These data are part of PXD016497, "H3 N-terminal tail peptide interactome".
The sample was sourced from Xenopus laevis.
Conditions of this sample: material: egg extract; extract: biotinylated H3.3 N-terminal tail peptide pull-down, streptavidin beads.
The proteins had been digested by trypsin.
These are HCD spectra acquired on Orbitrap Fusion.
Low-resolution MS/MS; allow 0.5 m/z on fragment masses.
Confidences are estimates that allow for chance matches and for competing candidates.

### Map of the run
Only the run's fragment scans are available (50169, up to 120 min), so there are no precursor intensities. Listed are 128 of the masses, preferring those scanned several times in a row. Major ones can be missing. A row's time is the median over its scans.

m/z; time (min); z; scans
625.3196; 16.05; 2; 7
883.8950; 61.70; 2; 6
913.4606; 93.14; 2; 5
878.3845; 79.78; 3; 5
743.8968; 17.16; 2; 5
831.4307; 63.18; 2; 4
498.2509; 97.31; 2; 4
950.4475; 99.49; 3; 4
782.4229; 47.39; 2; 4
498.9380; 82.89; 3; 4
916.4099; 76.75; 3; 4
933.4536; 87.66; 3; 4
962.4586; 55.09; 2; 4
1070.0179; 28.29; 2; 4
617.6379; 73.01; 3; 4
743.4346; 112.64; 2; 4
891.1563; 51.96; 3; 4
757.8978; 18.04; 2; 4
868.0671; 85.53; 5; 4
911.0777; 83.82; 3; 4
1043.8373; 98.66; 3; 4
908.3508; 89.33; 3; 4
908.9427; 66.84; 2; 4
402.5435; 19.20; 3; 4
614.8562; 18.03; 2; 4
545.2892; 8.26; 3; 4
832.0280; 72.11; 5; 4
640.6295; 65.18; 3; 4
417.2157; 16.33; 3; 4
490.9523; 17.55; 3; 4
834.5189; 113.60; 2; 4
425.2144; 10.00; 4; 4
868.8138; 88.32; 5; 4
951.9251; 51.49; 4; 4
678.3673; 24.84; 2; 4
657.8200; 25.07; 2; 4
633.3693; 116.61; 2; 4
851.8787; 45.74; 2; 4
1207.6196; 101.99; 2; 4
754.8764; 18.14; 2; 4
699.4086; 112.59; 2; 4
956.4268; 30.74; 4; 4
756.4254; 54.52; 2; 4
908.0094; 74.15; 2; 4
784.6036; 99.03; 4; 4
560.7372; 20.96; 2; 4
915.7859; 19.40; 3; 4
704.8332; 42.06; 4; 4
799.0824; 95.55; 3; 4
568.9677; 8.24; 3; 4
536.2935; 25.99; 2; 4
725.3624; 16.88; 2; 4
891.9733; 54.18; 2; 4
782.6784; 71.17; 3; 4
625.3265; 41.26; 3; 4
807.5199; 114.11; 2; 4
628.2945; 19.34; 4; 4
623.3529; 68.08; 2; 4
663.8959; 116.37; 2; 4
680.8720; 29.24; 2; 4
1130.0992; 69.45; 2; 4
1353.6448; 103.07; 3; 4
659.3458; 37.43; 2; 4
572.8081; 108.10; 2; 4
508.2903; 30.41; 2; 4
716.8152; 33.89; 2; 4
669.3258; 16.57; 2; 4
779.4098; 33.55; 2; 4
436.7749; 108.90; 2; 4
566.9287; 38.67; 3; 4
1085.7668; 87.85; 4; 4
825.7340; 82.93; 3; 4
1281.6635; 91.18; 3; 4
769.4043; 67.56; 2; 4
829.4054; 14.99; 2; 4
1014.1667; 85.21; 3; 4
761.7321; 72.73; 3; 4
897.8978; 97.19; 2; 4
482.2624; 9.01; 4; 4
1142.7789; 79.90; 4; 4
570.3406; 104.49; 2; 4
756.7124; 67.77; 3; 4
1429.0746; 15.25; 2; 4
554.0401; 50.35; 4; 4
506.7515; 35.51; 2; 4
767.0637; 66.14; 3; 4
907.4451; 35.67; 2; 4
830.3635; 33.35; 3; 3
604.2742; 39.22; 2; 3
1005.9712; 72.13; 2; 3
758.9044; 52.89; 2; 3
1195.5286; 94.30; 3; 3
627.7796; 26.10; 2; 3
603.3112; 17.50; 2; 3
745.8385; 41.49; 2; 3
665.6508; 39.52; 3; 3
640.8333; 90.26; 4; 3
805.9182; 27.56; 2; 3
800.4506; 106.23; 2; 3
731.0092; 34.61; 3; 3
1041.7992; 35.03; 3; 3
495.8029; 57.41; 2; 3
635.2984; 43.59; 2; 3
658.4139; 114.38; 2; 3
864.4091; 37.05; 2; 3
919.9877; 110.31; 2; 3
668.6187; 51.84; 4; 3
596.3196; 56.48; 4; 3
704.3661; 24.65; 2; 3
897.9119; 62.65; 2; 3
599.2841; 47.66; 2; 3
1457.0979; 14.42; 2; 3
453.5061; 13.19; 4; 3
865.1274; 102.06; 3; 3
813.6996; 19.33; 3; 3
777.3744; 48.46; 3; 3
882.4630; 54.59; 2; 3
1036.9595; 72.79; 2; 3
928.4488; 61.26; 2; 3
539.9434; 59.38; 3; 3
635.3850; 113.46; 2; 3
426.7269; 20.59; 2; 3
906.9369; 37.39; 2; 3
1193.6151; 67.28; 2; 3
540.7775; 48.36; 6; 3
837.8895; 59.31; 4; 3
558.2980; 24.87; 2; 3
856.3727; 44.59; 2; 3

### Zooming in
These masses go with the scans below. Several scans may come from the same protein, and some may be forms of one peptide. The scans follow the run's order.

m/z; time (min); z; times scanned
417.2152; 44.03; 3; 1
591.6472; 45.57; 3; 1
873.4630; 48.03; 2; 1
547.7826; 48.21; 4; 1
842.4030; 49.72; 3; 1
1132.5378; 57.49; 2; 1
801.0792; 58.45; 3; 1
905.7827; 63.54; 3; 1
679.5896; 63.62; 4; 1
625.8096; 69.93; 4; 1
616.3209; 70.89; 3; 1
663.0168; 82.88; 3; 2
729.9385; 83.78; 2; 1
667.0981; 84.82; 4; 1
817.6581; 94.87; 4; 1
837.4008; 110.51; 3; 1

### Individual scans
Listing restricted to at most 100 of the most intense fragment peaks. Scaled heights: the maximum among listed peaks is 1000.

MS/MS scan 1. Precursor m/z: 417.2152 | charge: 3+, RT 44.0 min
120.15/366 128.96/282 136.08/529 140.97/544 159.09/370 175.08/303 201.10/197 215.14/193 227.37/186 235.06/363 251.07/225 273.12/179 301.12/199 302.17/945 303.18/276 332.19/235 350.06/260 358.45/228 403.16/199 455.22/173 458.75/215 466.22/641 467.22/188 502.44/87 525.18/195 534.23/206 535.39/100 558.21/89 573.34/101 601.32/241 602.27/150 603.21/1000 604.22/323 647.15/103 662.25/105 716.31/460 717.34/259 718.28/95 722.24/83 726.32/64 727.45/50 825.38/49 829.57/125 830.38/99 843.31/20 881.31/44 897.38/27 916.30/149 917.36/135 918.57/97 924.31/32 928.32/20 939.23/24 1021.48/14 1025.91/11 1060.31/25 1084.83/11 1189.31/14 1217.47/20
Proposed peptides:
1. ADFSIIHYAGR [near certain]
Assignments: immonium F at 120.15, immonium Y at 136.08, a(2) at 159.09, y(1) at 175.08, y(2)-NH3 at 215.14, y(5) 2+ at 302.17, y(3) at 303.18, b(4)-H2O at 403.16, y(8) 2+ at 458.75, y(4) at 466.22, y(4) isotope at 467.22, b(5) at 534.23, y(5) at 603.21, y(5) isotope at 604.22, y(6) at 716.31, y(6) isotope at 717.34, y(7) at 829.57

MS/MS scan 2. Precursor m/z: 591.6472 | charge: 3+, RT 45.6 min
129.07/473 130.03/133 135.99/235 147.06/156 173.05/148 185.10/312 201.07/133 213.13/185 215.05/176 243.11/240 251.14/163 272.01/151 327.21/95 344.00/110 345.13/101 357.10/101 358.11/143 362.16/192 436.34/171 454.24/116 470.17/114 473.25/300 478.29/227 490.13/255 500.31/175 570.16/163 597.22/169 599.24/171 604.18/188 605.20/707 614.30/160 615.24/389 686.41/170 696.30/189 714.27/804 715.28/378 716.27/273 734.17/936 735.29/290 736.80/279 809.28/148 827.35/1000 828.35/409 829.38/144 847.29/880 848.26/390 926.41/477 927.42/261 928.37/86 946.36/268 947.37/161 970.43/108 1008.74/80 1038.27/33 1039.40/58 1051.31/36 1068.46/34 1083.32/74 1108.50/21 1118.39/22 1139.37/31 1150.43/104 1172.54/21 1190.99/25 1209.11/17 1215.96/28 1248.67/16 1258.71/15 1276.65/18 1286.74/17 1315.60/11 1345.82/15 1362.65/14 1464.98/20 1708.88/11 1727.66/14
Proposed peptides:
1. KLEEDVLVLEDQNTK [near certain]
Assignments: y(1)-H2O at 129.07, y(1) at 147.06, b(4) 2+ at 251.14, y(3)-H2O at 344.00, b(6) 2+ at 358.11, y(3) at 362.16, y(4) at 490.13, b(4) at 500.31, b(5)-H2O at 597.22, y(5) at 605.20, b(5) at 615.24, b(6)-H2O at 696.30, b(6) at 714.27, b(6) isotope at 715.28, y(6) at 734.17, y(6) isotope at 735.29, b(7) at 827.35, b(7) isotope at 828.35, y(7) at 847.29, y(7) isotope at 848.26, b(8) at 926.41, b(8) isotope at 927.42, y(8) at 946.36, y(8) isotope at 947.37, b(9) at 1039.40

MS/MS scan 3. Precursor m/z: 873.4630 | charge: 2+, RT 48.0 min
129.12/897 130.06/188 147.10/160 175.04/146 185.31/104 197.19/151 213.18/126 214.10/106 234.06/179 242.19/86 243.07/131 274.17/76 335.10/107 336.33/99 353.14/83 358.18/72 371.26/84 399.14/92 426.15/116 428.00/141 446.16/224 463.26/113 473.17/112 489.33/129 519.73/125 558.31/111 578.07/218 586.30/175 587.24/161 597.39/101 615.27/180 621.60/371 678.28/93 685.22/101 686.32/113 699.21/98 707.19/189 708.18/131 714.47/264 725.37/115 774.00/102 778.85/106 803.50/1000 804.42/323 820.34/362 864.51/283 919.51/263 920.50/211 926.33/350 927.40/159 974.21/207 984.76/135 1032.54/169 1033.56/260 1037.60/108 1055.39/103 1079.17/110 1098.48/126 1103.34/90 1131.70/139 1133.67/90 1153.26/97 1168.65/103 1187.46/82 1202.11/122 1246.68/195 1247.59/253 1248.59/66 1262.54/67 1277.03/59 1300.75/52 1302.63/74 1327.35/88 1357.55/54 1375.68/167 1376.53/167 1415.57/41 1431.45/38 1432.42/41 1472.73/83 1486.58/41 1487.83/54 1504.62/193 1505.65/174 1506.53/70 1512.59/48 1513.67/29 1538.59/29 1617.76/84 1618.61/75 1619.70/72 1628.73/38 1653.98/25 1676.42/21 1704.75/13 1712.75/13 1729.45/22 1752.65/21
Proposed peptides:
1. KLEEDVLVLEDQTSK [near certain]
Assignments: y(1)-H2O at 129.12, y(1) at 147.10, y(2) at 234.06, b(2) at 242.19, y(3) at 335.10, b(3)-H2O at 353.14, b(3) at 371.26, y(4)-NH3 at 446.16, y(4) at 463.26, y(5) at 578.07, b(5)-H2O at 597.39, b(5) at 615.27, a(6) at 686.32, y(6) at 707.19, b(6) at 714.47, y(7) at 820.34, prec-H2O 2+ at 864.51, y(8) at 919.51, b(8) at 926.33, b(8) isotope at 927.40, y(9) at 1032.54, y(10) at 1131.70, b(10) at 1168.65, y(11) at 1246.68, y(12)-H2O at 1357.55, y(12) at 1375.68, y(12) isotope at 1376.53, y(13)-H2O at 1486.58, y(13)-NH3 at 1487.83, y(13) at 1504.62, y(13) isotope at 1505.65, b(13) at 1512.59, b(13) isotope at 1513.67, y(14) at 1617.76, y(14) isotope at 1618.61

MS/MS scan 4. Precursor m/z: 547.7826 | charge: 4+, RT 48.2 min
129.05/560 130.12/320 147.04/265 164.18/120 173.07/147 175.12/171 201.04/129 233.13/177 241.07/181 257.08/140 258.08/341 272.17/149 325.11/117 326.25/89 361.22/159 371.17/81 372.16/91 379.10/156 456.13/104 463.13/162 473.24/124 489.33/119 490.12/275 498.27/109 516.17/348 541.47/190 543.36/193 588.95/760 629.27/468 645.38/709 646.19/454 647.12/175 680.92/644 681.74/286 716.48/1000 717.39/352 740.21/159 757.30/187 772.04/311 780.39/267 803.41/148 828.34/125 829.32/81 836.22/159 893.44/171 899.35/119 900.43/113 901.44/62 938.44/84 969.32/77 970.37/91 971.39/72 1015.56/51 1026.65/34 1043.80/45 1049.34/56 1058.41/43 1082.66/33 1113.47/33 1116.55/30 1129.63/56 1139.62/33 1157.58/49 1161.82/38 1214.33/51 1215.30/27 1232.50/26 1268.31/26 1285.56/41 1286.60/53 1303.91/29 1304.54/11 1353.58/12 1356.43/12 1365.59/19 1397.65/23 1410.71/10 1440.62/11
Proposed peptides:
1. KEEELQAALARVEEESTQK [near certain]
Assignments: y(1)-H2O at 129.05, y(1) at 147.04, b(2)-NH3 at 241.07, y(2)-H2O at 257.08, b(2) at 258.08, y(6) 2+ at 361.22, b(6) 2+ at 379.10, y(4) at 463.13, b(13) 3+ at 490.12, b(4) at 516.17, prec-H2O 4+ at 543.36, y(10) 2+ at 588.95, b(5) at 629.27, y(11) 2+ at 645.38, y(12) 2+ at 680.92, y(13) 2+ at 716.48, b(6)-NH3 at 740.21, b(6) at 757.30, y(14) 2+ at 780.39, b(7) at 828.34, b(7) isotope at 829.32, b(8) at 899.35

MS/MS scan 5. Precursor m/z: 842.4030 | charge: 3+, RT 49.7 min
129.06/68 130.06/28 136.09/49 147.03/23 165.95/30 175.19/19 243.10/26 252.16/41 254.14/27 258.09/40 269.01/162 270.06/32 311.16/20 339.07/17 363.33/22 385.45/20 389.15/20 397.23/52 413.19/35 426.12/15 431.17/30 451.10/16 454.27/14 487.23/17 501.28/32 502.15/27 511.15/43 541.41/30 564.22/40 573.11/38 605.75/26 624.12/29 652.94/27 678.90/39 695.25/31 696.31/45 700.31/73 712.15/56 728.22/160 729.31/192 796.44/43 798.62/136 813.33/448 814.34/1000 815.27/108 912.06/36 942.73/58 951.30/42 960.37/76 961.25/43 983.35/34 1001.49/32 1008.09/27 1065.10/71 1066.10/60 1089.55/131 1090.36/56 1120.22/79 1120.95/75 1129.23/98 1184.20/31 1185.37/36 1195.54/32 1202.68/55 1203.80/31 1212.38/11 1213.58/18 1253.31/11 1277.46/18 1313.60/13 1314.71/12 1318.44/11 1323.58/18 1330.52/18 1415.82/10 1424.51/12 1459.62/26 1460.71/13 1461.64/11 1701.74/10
Proposed peptides:
1. MHQNIAELEEQLEEEEAARQK [near certain]
Assignments: y(1)-H2O at 129.06, y(1) at 147.03, y(2)-NH3 at 258.09, b(2) at 269.01, b(3) at 397.23, y(3) at 431.17, b(4) at 511.15, y(5) at 573.11, b(5) at 624.12, b(6) at 695.25, y(20) 3+ at 798.62, y(7)-H2O at 813.33, y(7)-NH3 at 814.34, y(7)-NH3 isotope at 815.27, y(16) 2+ at 951.30, y(8) at 960.37, y(8) isotope at 961.25, y(17) 2+ at 1008.09, y(18) 2+ at 1065.10, y(9) at 1089.55, y(9) isotope at 1090.36, y(19) 2+ at 1129.23, b(10) at 1195.54, y(10) at 1202.68, y(10) isotope at 1203.80, b(11) at 1323.58, y(11) at 1330.52, y(12) at 1459.62, y(12) isotope at 1460.71, y(14) at 1701.74

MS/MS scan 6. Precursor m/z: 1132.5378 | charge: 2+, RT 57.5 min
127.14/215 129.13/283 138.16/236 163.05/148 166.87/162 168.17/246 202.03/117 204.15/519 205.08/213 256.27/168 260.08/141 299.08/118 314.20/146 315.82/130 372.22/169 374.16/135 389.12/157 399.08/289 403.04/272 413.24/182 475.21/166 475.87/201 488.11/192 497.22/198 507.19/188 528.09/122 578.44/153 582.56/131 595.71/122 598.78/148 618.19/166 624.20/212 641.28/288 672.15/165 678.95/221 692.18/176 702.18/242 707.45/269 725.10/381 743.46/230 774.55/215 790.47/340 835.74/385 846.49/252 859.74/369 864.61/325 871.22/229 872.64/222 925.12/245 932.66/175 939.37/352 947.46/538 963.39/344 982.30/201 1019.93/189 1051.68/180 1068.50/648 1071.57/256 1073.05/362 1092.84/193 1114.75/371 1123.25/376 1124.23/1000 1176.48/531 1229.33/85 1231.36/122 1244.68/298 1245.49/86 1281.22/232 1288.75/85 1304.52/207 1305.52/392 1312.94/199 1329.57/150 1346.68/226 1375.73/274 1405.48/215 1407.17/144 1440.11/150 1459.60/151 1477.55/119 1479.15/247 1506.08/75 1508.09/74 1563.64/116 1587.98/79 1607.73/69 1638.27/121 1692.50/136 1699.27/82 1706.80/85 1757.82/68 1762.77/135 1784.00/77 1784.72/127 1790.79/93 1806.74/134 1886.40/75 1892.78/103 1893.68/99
Proposed peptides:
1. ELEDATETAEAMNREVNTLK [very likely]
Assignments: y(1)-H2O at 129.13, y(2) at 260.08, b(3) at 372.22, y(4) at 475.21, b(6)-H2O at 641.28, y(7) at 859.74, b(8)-H2O at 871.22, y(19) 2+ at 1068.50, b(10)-H2O at 1071.57, prec-H2O 2+ at 1123.25, y(11) at 1304.52, y(12) at 1375.73, b(13) at 1405.48, y(14)-H2O at 1587.98, y(15) at 1706.80, y(17) at 1892.78, y(17) isotope at 1893.68

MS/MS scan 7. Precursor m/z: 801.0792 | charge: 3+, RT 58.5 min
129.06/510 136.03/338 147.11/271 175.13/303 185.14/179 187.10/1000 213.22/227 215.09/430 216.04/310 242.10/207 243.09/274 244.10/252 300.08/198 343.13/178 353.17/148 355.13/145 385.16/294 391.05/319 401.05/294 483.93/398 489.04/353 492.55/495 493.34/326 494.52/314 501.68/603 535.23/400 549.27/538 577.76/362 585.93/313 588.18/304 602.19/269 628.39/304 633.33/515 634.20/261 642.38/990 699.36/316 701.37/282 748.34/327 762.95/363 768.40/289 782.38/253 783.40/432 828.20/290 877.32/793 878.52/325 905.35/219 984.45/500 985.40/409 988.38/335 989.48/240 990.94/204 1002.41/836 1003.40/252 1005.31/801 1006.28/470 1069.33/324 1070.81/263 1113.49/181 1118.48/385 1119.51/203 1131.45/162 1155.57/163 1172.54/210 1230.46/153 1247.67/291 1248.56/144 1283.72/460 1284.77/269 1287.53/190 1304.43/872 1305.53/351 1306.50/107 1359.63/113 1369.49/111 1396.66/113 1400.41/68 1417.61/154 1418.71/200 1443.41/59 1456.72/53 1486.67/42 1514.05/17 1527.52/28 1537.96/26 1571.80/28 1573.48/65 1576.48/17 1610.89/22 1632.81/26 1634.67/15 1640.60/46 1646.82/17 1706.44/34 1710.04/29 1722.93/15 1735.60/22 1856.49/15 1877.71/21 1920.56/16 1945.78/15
Proposed peptides:
1. KIRELESQIGELQEDLESER [near certain]
Assignments: y(1) at 175.13, b(2) at 242.10, b(6) 2+ at 385.16, y(3) at 391.05, b(9) 2+ at 549.27, b(10) 2+ at 577.76, b(16) 3+ at 628.39, y(5) at 633.33, y(5) isotope at 634.20, b(11) 2+ at 642.38, b(12) 2+ at 699.36, y(6) at 748.34, b(13) 2+ at 762.95, y(7) at 877.32, y(7) isotope at 878.52, b(8) at 984.45, y(17) 2+ at 1002.41, y(8) at 1005.31, y(8) isotope at 1006.28, y(9) at 1118.48, y(9) isotope at 1119.51, y(10)-NH3 at 1230.46, y(10) at 1247.67, y(10) isotope at 1248.56, b(11) at 1283.72, b(11) isotope at 1284.77, y(11)-NH3 at 1287.53, y(11) at 1304.43, y(11) isotope at 1305.53, b(12) at 1396.66, y(12) at 1417.61, y(13)-H2O at 1527.52, y(14) at 1632.81

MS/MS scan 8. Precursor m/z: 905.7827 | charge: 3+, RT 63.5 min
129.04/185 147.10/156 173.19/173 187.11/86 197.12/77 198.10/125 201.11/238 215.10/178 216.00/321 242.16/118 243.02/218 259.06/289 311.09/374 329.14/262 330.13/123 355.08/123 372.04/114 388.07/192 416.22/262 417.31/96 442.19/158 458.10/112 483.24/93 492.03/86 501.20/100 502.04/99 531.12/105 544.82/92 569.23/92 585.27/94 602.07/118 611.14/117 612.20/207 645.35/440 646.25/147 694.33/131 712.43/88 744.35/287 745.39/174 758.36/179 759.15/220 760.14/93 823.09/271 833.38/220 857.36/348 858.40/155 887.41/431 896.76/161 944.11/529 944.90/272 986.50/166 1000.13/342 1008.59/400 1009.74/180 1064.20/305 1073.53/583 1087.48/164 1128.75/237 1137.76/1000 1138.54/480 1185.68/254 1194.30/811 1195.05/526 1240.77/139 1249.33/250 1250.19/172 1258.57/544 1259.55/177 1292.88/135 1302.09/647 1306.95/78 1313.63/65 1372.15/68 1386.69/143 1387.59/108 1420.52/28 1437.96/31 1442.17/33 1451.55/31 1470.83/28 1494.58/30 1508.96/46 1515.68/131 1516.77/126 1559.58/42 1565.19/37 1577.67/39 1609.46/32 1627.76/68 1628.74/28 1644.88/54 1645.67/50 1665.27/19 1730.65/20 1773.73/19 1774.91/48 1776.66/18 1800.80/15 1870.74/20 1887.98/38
Proposed peptides:
1. ISQLEEELEEEQGNTELVNDRLK [near certain]
Assignments: y(1)-H2O at 129.04, y(1) at 147.10, b(2) at 201.11, y(2)-H2O at 242.16, y(2)-NH3 at 243.02, b(3)-H2O at 311.09, b(3) at 329.14, y(3) at 416.22, y(3) isotope at 417.31, b(4) at 442.19, y(4) at 531.12, y(5) at 645.35, y(5) isotope at 646.25, y(12) 2+ at 694.33, y(6) at 744.35, y(6) isotope at 745.39, y(14) 2+ at 823.09, y(7) at 857.36, y(7) isotope at 858.40, y(15) 2+ at 887.41, y(16) 2+ at 944.11, y(8) at 986.50, y(17) 2+ at 1008.59, y(9) at 1087.48, y(19) 2+ at 1137.76, y(20) 2+ at 1194.30, y(11) at 1258.57, y(11) isotope at 1259.55, y(22) 2+ at 1302.09, y(12) at 1386.69, y(12) isotope at 1387.59, y(13) at 1515.68, y(13) isotope at 1516.77, y(14)-NH3 at 1627.76, y(14) at 1644.88, y(15) at 1773.73

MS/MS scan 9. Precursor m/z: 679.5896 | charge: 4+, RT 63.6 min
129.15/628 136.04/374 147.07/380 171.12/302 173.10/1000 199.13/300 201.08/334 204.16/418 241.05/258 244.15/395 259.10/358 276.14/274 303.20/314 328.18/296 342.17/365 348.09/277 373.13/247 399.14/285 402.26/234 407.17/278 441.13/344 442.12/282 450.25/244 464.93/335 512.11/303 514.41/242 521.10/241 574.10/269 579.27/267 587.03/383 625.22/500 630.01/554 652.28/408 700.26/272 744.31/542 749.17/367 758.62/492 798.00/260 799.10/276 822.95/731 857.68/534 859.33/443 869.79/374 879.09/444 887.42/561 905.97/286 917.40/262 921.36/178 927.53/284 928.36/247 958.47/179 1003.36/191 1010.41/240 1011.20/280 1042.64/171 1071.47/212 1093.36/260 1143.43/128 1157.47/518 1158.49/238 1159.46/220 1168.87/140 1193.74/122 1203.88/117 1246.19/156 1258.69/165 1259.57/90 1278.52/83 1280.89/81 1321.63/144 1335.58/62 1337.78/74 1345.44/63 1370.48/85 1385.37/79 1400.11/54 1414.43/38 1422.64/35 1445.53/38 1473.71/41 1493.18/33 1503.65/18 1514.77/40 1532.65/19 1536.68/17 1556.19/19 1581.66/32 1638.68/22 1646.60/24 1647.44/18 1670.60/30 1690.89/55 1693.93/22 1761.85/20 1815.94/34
Same neutral mass as scan 8, in a different charge state and at about the same time. Shared peaks include scan 8's b(2), y(1), y(6), y(7), y(11), y(14) 2+ and y(15) 2+.
Proposed peptides:
1. ISQLEEELEEEQGNTELVNDRLK [near certain]
Assignments: y(1)-H2O at 129.15, y(1) at 147.07, a(2) at 173.10, b(2) at 201.08, y(3)-NH3 at 399.14, y(4)-NH3 at 514.41, y(11) 2+ at 630.01, b(6) at 700.26, y(6) at 744.31, y(13) 2+ at 758.62, y(14) 2+ at 822.95, y(7) at 857.68, y(15) 2+ at 887.42, b(9) at 1071.47, b(19) 2+ at 1093.36, y(11) at 1258.69, y(11) isotope at 1259.57, b(13) at 1514.77

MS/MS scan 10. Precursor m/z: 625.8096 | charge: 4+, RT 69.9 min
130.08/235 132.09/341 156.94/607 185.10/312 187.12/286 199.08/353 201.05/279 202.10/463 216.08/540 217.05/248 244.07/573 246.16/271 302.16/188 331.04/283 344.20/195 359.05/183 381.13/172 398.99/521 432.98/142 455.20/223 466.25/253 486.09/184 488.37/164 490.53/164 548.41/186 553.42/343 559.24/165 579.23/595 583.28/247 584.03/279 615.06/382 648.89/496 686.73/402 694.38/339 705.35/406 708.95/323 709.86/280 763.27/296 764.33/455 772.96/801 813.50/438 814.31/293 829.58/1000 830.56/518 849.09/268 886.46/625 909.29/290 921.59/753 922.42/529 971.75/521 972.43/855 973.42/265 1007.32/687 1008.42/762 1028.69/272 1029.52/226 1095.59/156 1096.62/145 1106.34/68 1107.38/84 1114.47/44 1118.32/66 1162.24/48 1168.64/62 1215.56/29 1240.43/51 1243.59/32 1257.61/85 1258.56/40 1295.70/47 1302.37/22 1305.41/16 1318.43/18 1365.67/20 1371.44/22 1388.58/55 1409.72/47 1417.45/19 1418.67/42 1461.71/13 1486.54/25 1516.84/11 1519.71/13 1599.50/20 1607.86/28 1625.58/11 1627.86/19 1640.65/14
Proposed peptides:
1. VEDMSELACLNEASVLHNLKER [near certain]
Assignments: a(2) at 201.05, b(3) at 344.20, y(6) 2+ at 398.99, y(11) 3+ at 432.98, y(7) 2+ at 455.20, y(9) 2+ at 548.41, y(10) 2+ at 584.03, b(13)-H2O 2+ at 694.38, y(12) 2+ at 705.35, y(14) 2+ at 813.50, y(15) 2+ at 849.09, y(7) at 909.29, b(17) 2+ at 921.59, y(8) at 1008.42, y(9) at 1095.59, y(11) at 1295.70, b(13)-NH3 at 1388.58, y(12) at 1409.72, y(14)-H2O at 1607.86

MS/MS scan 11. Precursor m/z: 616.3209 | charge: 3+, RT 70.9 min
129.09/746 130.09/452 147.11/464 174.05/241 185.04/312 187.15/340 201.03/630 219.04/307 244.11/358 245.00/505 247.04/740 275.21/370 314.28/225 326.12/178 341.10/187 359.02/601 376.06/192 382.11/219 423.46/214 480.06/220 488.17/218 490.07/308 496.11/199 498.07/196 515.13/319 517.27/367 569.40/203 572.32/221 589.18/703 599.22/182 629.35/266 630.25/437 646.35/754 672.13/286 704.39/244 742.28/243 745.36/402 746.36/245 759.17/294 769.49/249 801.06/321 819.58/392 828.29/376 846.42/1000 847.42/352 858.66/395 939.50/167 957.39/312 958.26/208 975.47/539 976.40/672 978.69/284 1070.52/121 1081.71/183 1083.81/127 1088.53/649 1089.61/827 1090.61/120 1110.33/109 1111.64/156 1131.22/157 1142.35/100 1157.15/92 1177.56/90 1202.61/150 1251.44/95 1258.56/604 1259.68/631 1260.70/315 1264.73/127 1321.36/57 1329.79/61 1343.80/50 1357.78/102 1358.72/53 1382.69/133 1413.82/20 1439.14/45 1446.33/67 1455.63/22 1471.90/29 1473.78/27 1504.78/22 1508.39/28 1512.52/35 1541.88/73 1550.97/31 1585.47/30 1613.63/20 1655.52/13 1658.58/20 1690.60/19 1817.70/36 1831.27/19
Proposed peptides:
1. MDENVGLLETVEELKK [near certain]
Assignments: y(1)-H2O at 129.09, y(1) at 147.11, a(2) at 219.04, b(2) at 247.04, y(2) at 275.21, y(8) 3+ at 326.12, b(3) at 376.06, y(8) 2+ at 488.17, b(4) at 490.07, y(4) at 517.27, b(5) at 589.18, y(5)-NH3 at 629.35, y(11) 2+ at 630.25, y(5) at 646.35, b(7)-NH3 at 742.28, y(6) at 745.36, y(6) isotope at 746.36, b(7) at 759.17, y(14) 2+ at 801.06, y(7) at 846.42, y(7) isotope at 847.42, y(15) 2+ at 858.66, y(8) at 975.47, y(9)-H2O at 1070.52, y(9) at 1088.53, y(11) at 1258.56, y(12) at 1357.78, y(12) isotope at 1358.72, y(13) at 1471.90

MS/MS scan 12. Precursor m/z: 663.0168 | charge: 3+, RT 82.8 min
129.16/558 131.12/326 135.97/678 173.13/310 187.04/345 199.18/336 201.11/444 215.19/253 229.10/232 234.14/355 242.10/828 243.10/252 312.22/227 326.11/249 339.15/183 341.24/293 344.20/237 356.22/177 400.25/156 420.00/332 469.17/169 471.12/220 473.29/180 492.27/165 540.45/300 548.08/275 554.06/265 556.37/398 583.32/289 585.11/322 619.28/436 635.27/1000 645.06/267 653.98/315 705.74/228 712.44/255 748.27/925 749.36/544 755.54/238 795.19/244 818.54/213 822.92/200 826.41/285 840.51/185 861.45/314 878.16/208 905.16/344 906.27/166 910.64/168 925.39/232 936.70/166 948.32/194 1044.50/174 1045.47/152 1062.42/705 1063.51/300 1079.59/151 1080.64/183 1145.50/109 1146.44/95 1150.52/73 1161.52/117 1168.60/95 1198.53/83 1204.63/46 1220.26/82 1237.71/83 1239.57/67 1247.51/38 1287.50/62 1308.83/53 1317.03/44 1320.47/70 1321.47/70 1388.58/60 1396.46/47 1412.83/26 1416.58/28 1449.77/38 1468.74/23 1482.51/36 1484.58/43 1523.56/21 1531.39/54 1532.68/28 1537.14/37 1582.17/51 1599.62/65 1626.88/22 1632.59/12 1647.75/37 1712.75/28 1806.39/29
Proposed peptides:
1. LQVELENVNSLLSQADSK [near certain]
Assignments: y(1)-H2O at 129.16, y(2) at 234.14, b(2) at 242.10, b(3) at 341.24, y(4) at 420.00, b(5) at 583.32, y(6) at 635.27, b(6) at 712.44, y(7) at 748.27, y(7) isotope at 749.36, b(7) at 826.41, y(8) at 861.45, b(8) at 925.39, y(10)-H2O at 1044.50, y(10) at 1062.42, y(10) isotope at 1063.51, y(11) at 1161.52, b(11) at 1239.57

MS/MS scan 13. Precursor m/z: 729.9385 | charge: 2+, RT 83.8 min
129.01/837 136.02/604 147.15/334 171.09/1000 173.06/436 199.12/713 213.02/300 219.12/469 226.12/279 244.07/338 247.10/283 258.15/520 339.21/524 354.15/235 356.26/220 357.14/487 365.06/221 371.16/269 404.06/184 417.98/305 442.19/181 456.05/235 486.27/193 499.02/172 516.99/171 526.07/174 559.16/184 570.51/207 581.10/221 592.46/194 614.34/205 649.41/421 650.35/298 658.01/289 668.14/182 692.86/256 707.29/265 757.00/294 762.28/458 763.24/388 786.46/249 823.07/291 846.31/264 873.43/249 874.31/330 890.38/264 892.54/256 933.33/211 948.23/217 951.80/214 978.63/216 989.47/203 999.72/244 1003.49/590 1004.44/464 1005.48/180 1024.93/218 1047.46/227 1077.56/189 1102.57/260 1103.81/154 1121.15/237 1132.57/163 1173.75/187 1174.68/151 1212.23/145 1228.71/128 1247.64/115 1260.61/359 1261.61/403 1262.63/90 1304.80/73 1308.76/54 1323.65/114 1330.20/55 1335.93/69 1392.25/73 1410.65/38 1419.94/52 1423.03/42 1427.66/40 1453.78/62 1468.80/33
Proposed peptides:
1. VVSAVLQLGNIAFK [near certain]
Assignments: y(1)-H2O at 129.01, y(1) at 147.15, a(2) at 171.09, b(2) at 199.12, a(3) at 258.15, b(4)-H2O at 339.21, b(4) at 357.14, y(3) at 365.06, b(5) at 456.05, y(5) at 592.46, y(6) at 649.41, y(7) at 762.28, y(8)-NH3 at 873.43, y(8) at 890.38, y(9) at 1003.49, y(9) isotope at 1004.44, b(11)-NH3 at 1077.56, y(10) at 1102.57, y(11) at 1173.75, y(11) isotope at 1174.68, y(12) at 1260.61

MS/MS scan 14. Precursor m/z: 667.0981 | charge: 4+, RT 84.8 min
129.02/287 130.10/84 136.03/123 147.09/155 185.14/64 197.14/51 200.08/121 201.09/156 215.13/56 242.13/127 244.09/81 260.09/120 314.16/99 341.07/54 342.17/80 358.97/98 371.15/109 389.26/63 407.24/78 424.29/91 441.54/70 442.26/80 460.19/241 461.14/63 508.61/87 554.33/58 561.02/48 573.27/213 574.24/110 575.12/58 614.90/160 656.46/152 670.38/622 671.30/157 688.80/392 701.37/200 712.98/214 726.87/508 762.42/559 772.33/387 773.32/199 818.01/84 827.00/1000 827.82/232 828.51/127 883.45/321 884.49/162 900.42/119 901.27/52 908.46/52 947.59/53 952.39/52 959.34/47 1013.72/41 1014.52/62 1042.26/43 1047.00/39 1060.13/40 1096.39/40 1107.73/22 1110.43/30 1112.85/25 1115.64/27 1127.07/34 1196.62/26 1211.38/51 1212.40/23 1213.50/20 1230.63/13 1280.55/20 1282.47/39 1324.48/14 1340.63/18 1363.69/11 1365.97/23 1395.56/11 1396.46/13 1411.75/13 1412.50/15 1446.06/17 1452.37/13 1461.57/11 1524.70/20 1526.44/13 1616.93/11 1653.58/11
Proposed peptides:
1. KLEGDSTDLHDQIAELQAQIAELK [near certain]
Assignments: y(1)-H2O at 129.02, y(1) at 147.09, b(2) at 242.13, y(2) at 260.09, b(3) at 371.15, y(3) at 389.26, y(4)-H2O at 442.26, y(4) at 460.19, y(4) isotope at 461.14, b(14) 3+ at 508.61, y(5) at 573.27, b(12) 2+ at 670.38, y(6) at 701.37, b(13) 2+ at 726.87, b(14) 2+ at 762.42, y(7) at 772.33, y(7) isotope at 773.32, b(15)-H2O 2+ at 818.01, b(15) 2+ at 827.00, b(16) 2+ at 883.45, y(8) at 900.42, y(8) isotope at 901.27, b(17) 2+ at 947.59, b(9) at 959.34, b(19) 2+ at 1047.00, b(10) at 1096.39, y(11)-NH3 at 1196.62, b(11) at 1211.38, b(11) isotope at 1212.40

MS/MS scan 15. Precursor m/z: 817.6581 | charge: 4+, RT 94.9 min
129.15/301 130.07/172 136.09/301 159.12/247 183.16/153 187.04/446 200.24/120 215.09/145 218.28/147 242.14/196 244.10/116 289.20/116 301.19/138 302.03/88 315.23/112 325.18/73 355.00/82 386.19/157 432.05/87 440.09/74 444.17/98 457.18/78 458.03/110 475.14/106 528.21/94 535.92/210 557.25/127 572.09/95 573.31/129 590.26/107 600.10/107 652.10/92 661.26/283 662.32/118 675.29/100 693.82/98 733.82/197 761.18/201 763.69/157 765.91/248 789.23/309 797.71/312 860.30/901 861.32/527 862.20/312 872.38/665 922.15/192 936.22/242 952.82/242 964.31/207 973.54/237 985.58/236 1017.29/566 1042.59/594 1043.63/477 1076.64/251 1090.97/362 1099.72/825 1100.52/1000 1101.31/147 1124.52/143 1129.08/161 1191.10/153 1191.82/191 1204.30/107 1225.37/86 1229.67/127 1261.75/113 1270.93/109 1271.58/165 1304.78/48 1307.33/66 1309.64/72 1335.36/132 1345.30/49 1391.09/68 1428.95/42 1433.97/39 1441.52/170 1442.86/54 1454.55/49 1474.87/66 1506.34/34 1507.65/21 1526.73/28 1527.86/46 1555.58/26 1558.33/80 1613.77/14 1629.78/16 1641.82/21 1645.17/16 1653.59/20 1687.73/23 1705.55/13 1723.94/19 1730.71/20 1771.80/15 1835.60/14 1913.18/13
Proposed peptides:
1. [Acetyl]-AQTDVDKYLYVDRNFVNNPLAQADWAAK [near certain]
Assignments: y(1)-H2O at 129.15, immonium Y at 136.09, immonium W at 159.12, y(2) at 218.28, b(2) at 242.14, y(3) at 289.20, a(3) at 315.23, b(3)-H2O at 325.18, b(4)-H2O at 440.09, y(4)-H2O at 457.18, b(4) at 458.03, y(4) at 475.14, y(10) 2+ at 535.92, b(5) at 557.25, y(5) at 590.26, y(6) at 661.26, y(6) isotope at 662.32, b(19) 3+ at 765.91, y(7) at 789.23, y(8) at 860.30, y(8) isotope at 861.32, b(15) 2+ at 936.22, y(9) at 973.54, b(16) 2+ at 985.58, b(17) 2+ at 1042.59, b(9) at 1076.64, b(18)-H2O 2+ or b(18)-NH3 2+ at 1090.97, b(18) 2+ at 1099.72, y(14)-H2O at 1526.73, y(15)-NH3 at 1641.82, b(14) at 1723.94

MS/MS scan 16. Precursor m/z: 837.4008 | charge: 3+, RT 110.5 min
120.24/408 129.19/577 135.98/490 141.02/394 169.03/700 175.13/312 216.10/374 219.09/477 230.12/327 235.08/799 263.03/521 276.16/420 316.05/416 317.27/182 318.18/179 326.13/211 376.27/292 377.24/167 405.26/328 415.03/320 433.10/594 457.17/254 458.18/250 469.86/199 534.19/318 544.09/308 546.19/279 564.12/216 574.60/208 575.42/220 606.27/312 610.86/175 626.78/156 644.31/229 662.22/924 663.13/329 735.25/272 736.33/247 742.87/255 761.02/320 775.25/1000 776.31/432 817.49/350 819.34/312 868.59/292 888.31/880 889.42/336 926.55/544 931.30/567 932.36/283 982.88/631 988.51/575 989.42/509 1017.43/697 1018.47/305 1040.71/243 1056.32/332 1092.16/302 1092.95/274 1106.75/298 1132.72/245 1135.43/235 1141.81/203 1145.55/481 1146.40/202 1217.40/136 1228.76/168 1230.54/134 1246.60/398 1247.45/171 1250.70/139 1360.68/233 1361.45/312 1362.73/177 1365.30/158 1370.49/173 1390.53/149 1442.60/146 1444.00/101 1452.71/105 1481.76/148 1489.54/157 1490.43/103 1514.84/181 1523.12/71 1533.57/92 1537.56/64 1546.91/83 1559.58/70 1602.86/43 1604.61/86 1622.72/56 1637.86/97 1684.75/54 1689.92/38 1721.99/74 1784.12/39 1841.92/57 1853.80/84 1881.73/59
Proposed peptides:
1. DFSTIESQLQDTQELLQEETR [near certain]
Assignments: y(1) at 175.13, a(2) at 235.08, b(2) at 263.03, y(2) at 276.16, y(3) at 405.26, b(4)-H2O at 433.10, y(4) at 534.19, b(5)-H2O at 546.19, b(5) at 564.12, b(10) 2+ at 575.42, y(5)-H2O at 644.31, y(5) at 662.22, y(5) isotope at 663.13, y(6) at 775.25, y(6) isotope at 776.31, b(15) 2+ at 868.59, y(7) at 888.31, y(7) isotope at 889.42, y(8) at 1017.43, y(8) isotope at 1018.47, y(9) at 1145.55, y(9) isotope at 1146.40, y(10) at 1246.60, y(10) isotope at 1247.45, y(11) at 1361.45, y(12) at 1489.54, y(12) isotope at 1490.43, y(13) at 1602.86, b(14)-H2O at 1604.61, b(14) at 1622.72

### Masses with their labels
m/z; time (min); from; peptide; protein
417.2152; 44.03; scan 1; ADFSIIHYAGR; myh9.L
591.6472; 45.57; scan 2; KLEEDVLVLEDQNTK; myh9.L
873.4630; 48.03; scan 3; KLEEDVLVLEDQTSK; a variant or close relative of myh9.L
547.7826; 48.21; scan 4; KEEELQAALARVEEESTQK; a variant or close relative of myh9.L
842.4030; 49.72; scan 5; MHQNIAELEEQLEEEEAARQK; a variant or close relative of myh9.L
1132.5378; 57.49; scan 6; ELEDATETAEAMNREVNTLK; a variant or close relative of myh9.L
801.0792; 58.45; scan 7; KIRELESQIGELQEDLESER; myh9.L
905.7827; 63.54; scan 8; ISQLEEELEEEQGNTELVNDRLK; a variant or close relative of myh9.L
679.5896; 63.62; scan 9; ISQLEEELEEEQGNTELVNDRLK; a variant or close relative of myh9.L
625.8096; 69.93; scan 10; VEDMSELACLNEASVLHNLKER; myh9.L
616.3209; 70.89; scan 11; MDENVGLLETVEELKK; a variant or close relative of myh9.L
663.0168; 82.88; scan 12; LQVELENVNSLLSQADSK; a variant or close relative of myh9.L
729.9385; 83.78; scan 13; VVSAVLQLGNIAFK; myh9.L
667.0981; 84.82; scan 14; KLEGDSTDLHDQIAELQAQIAELK; myh9.L
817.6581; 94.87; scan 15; [Acetyl]-AQTDVDKYLYVDRNFVNNPLAQADWAAK; myh9.L
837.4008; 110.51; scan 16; DFSTIESQLQDTQELLQEETR; a variant or close relative of myh9.L

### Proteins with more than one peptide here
- Scans 1, 2, 3, 4, 5, 6, 7, 8, 9, 10, 11, 12, 13, 14, 15 and 16: 15 peptides of Myosin-9 (myh9.L, O93522) or of its close relatives.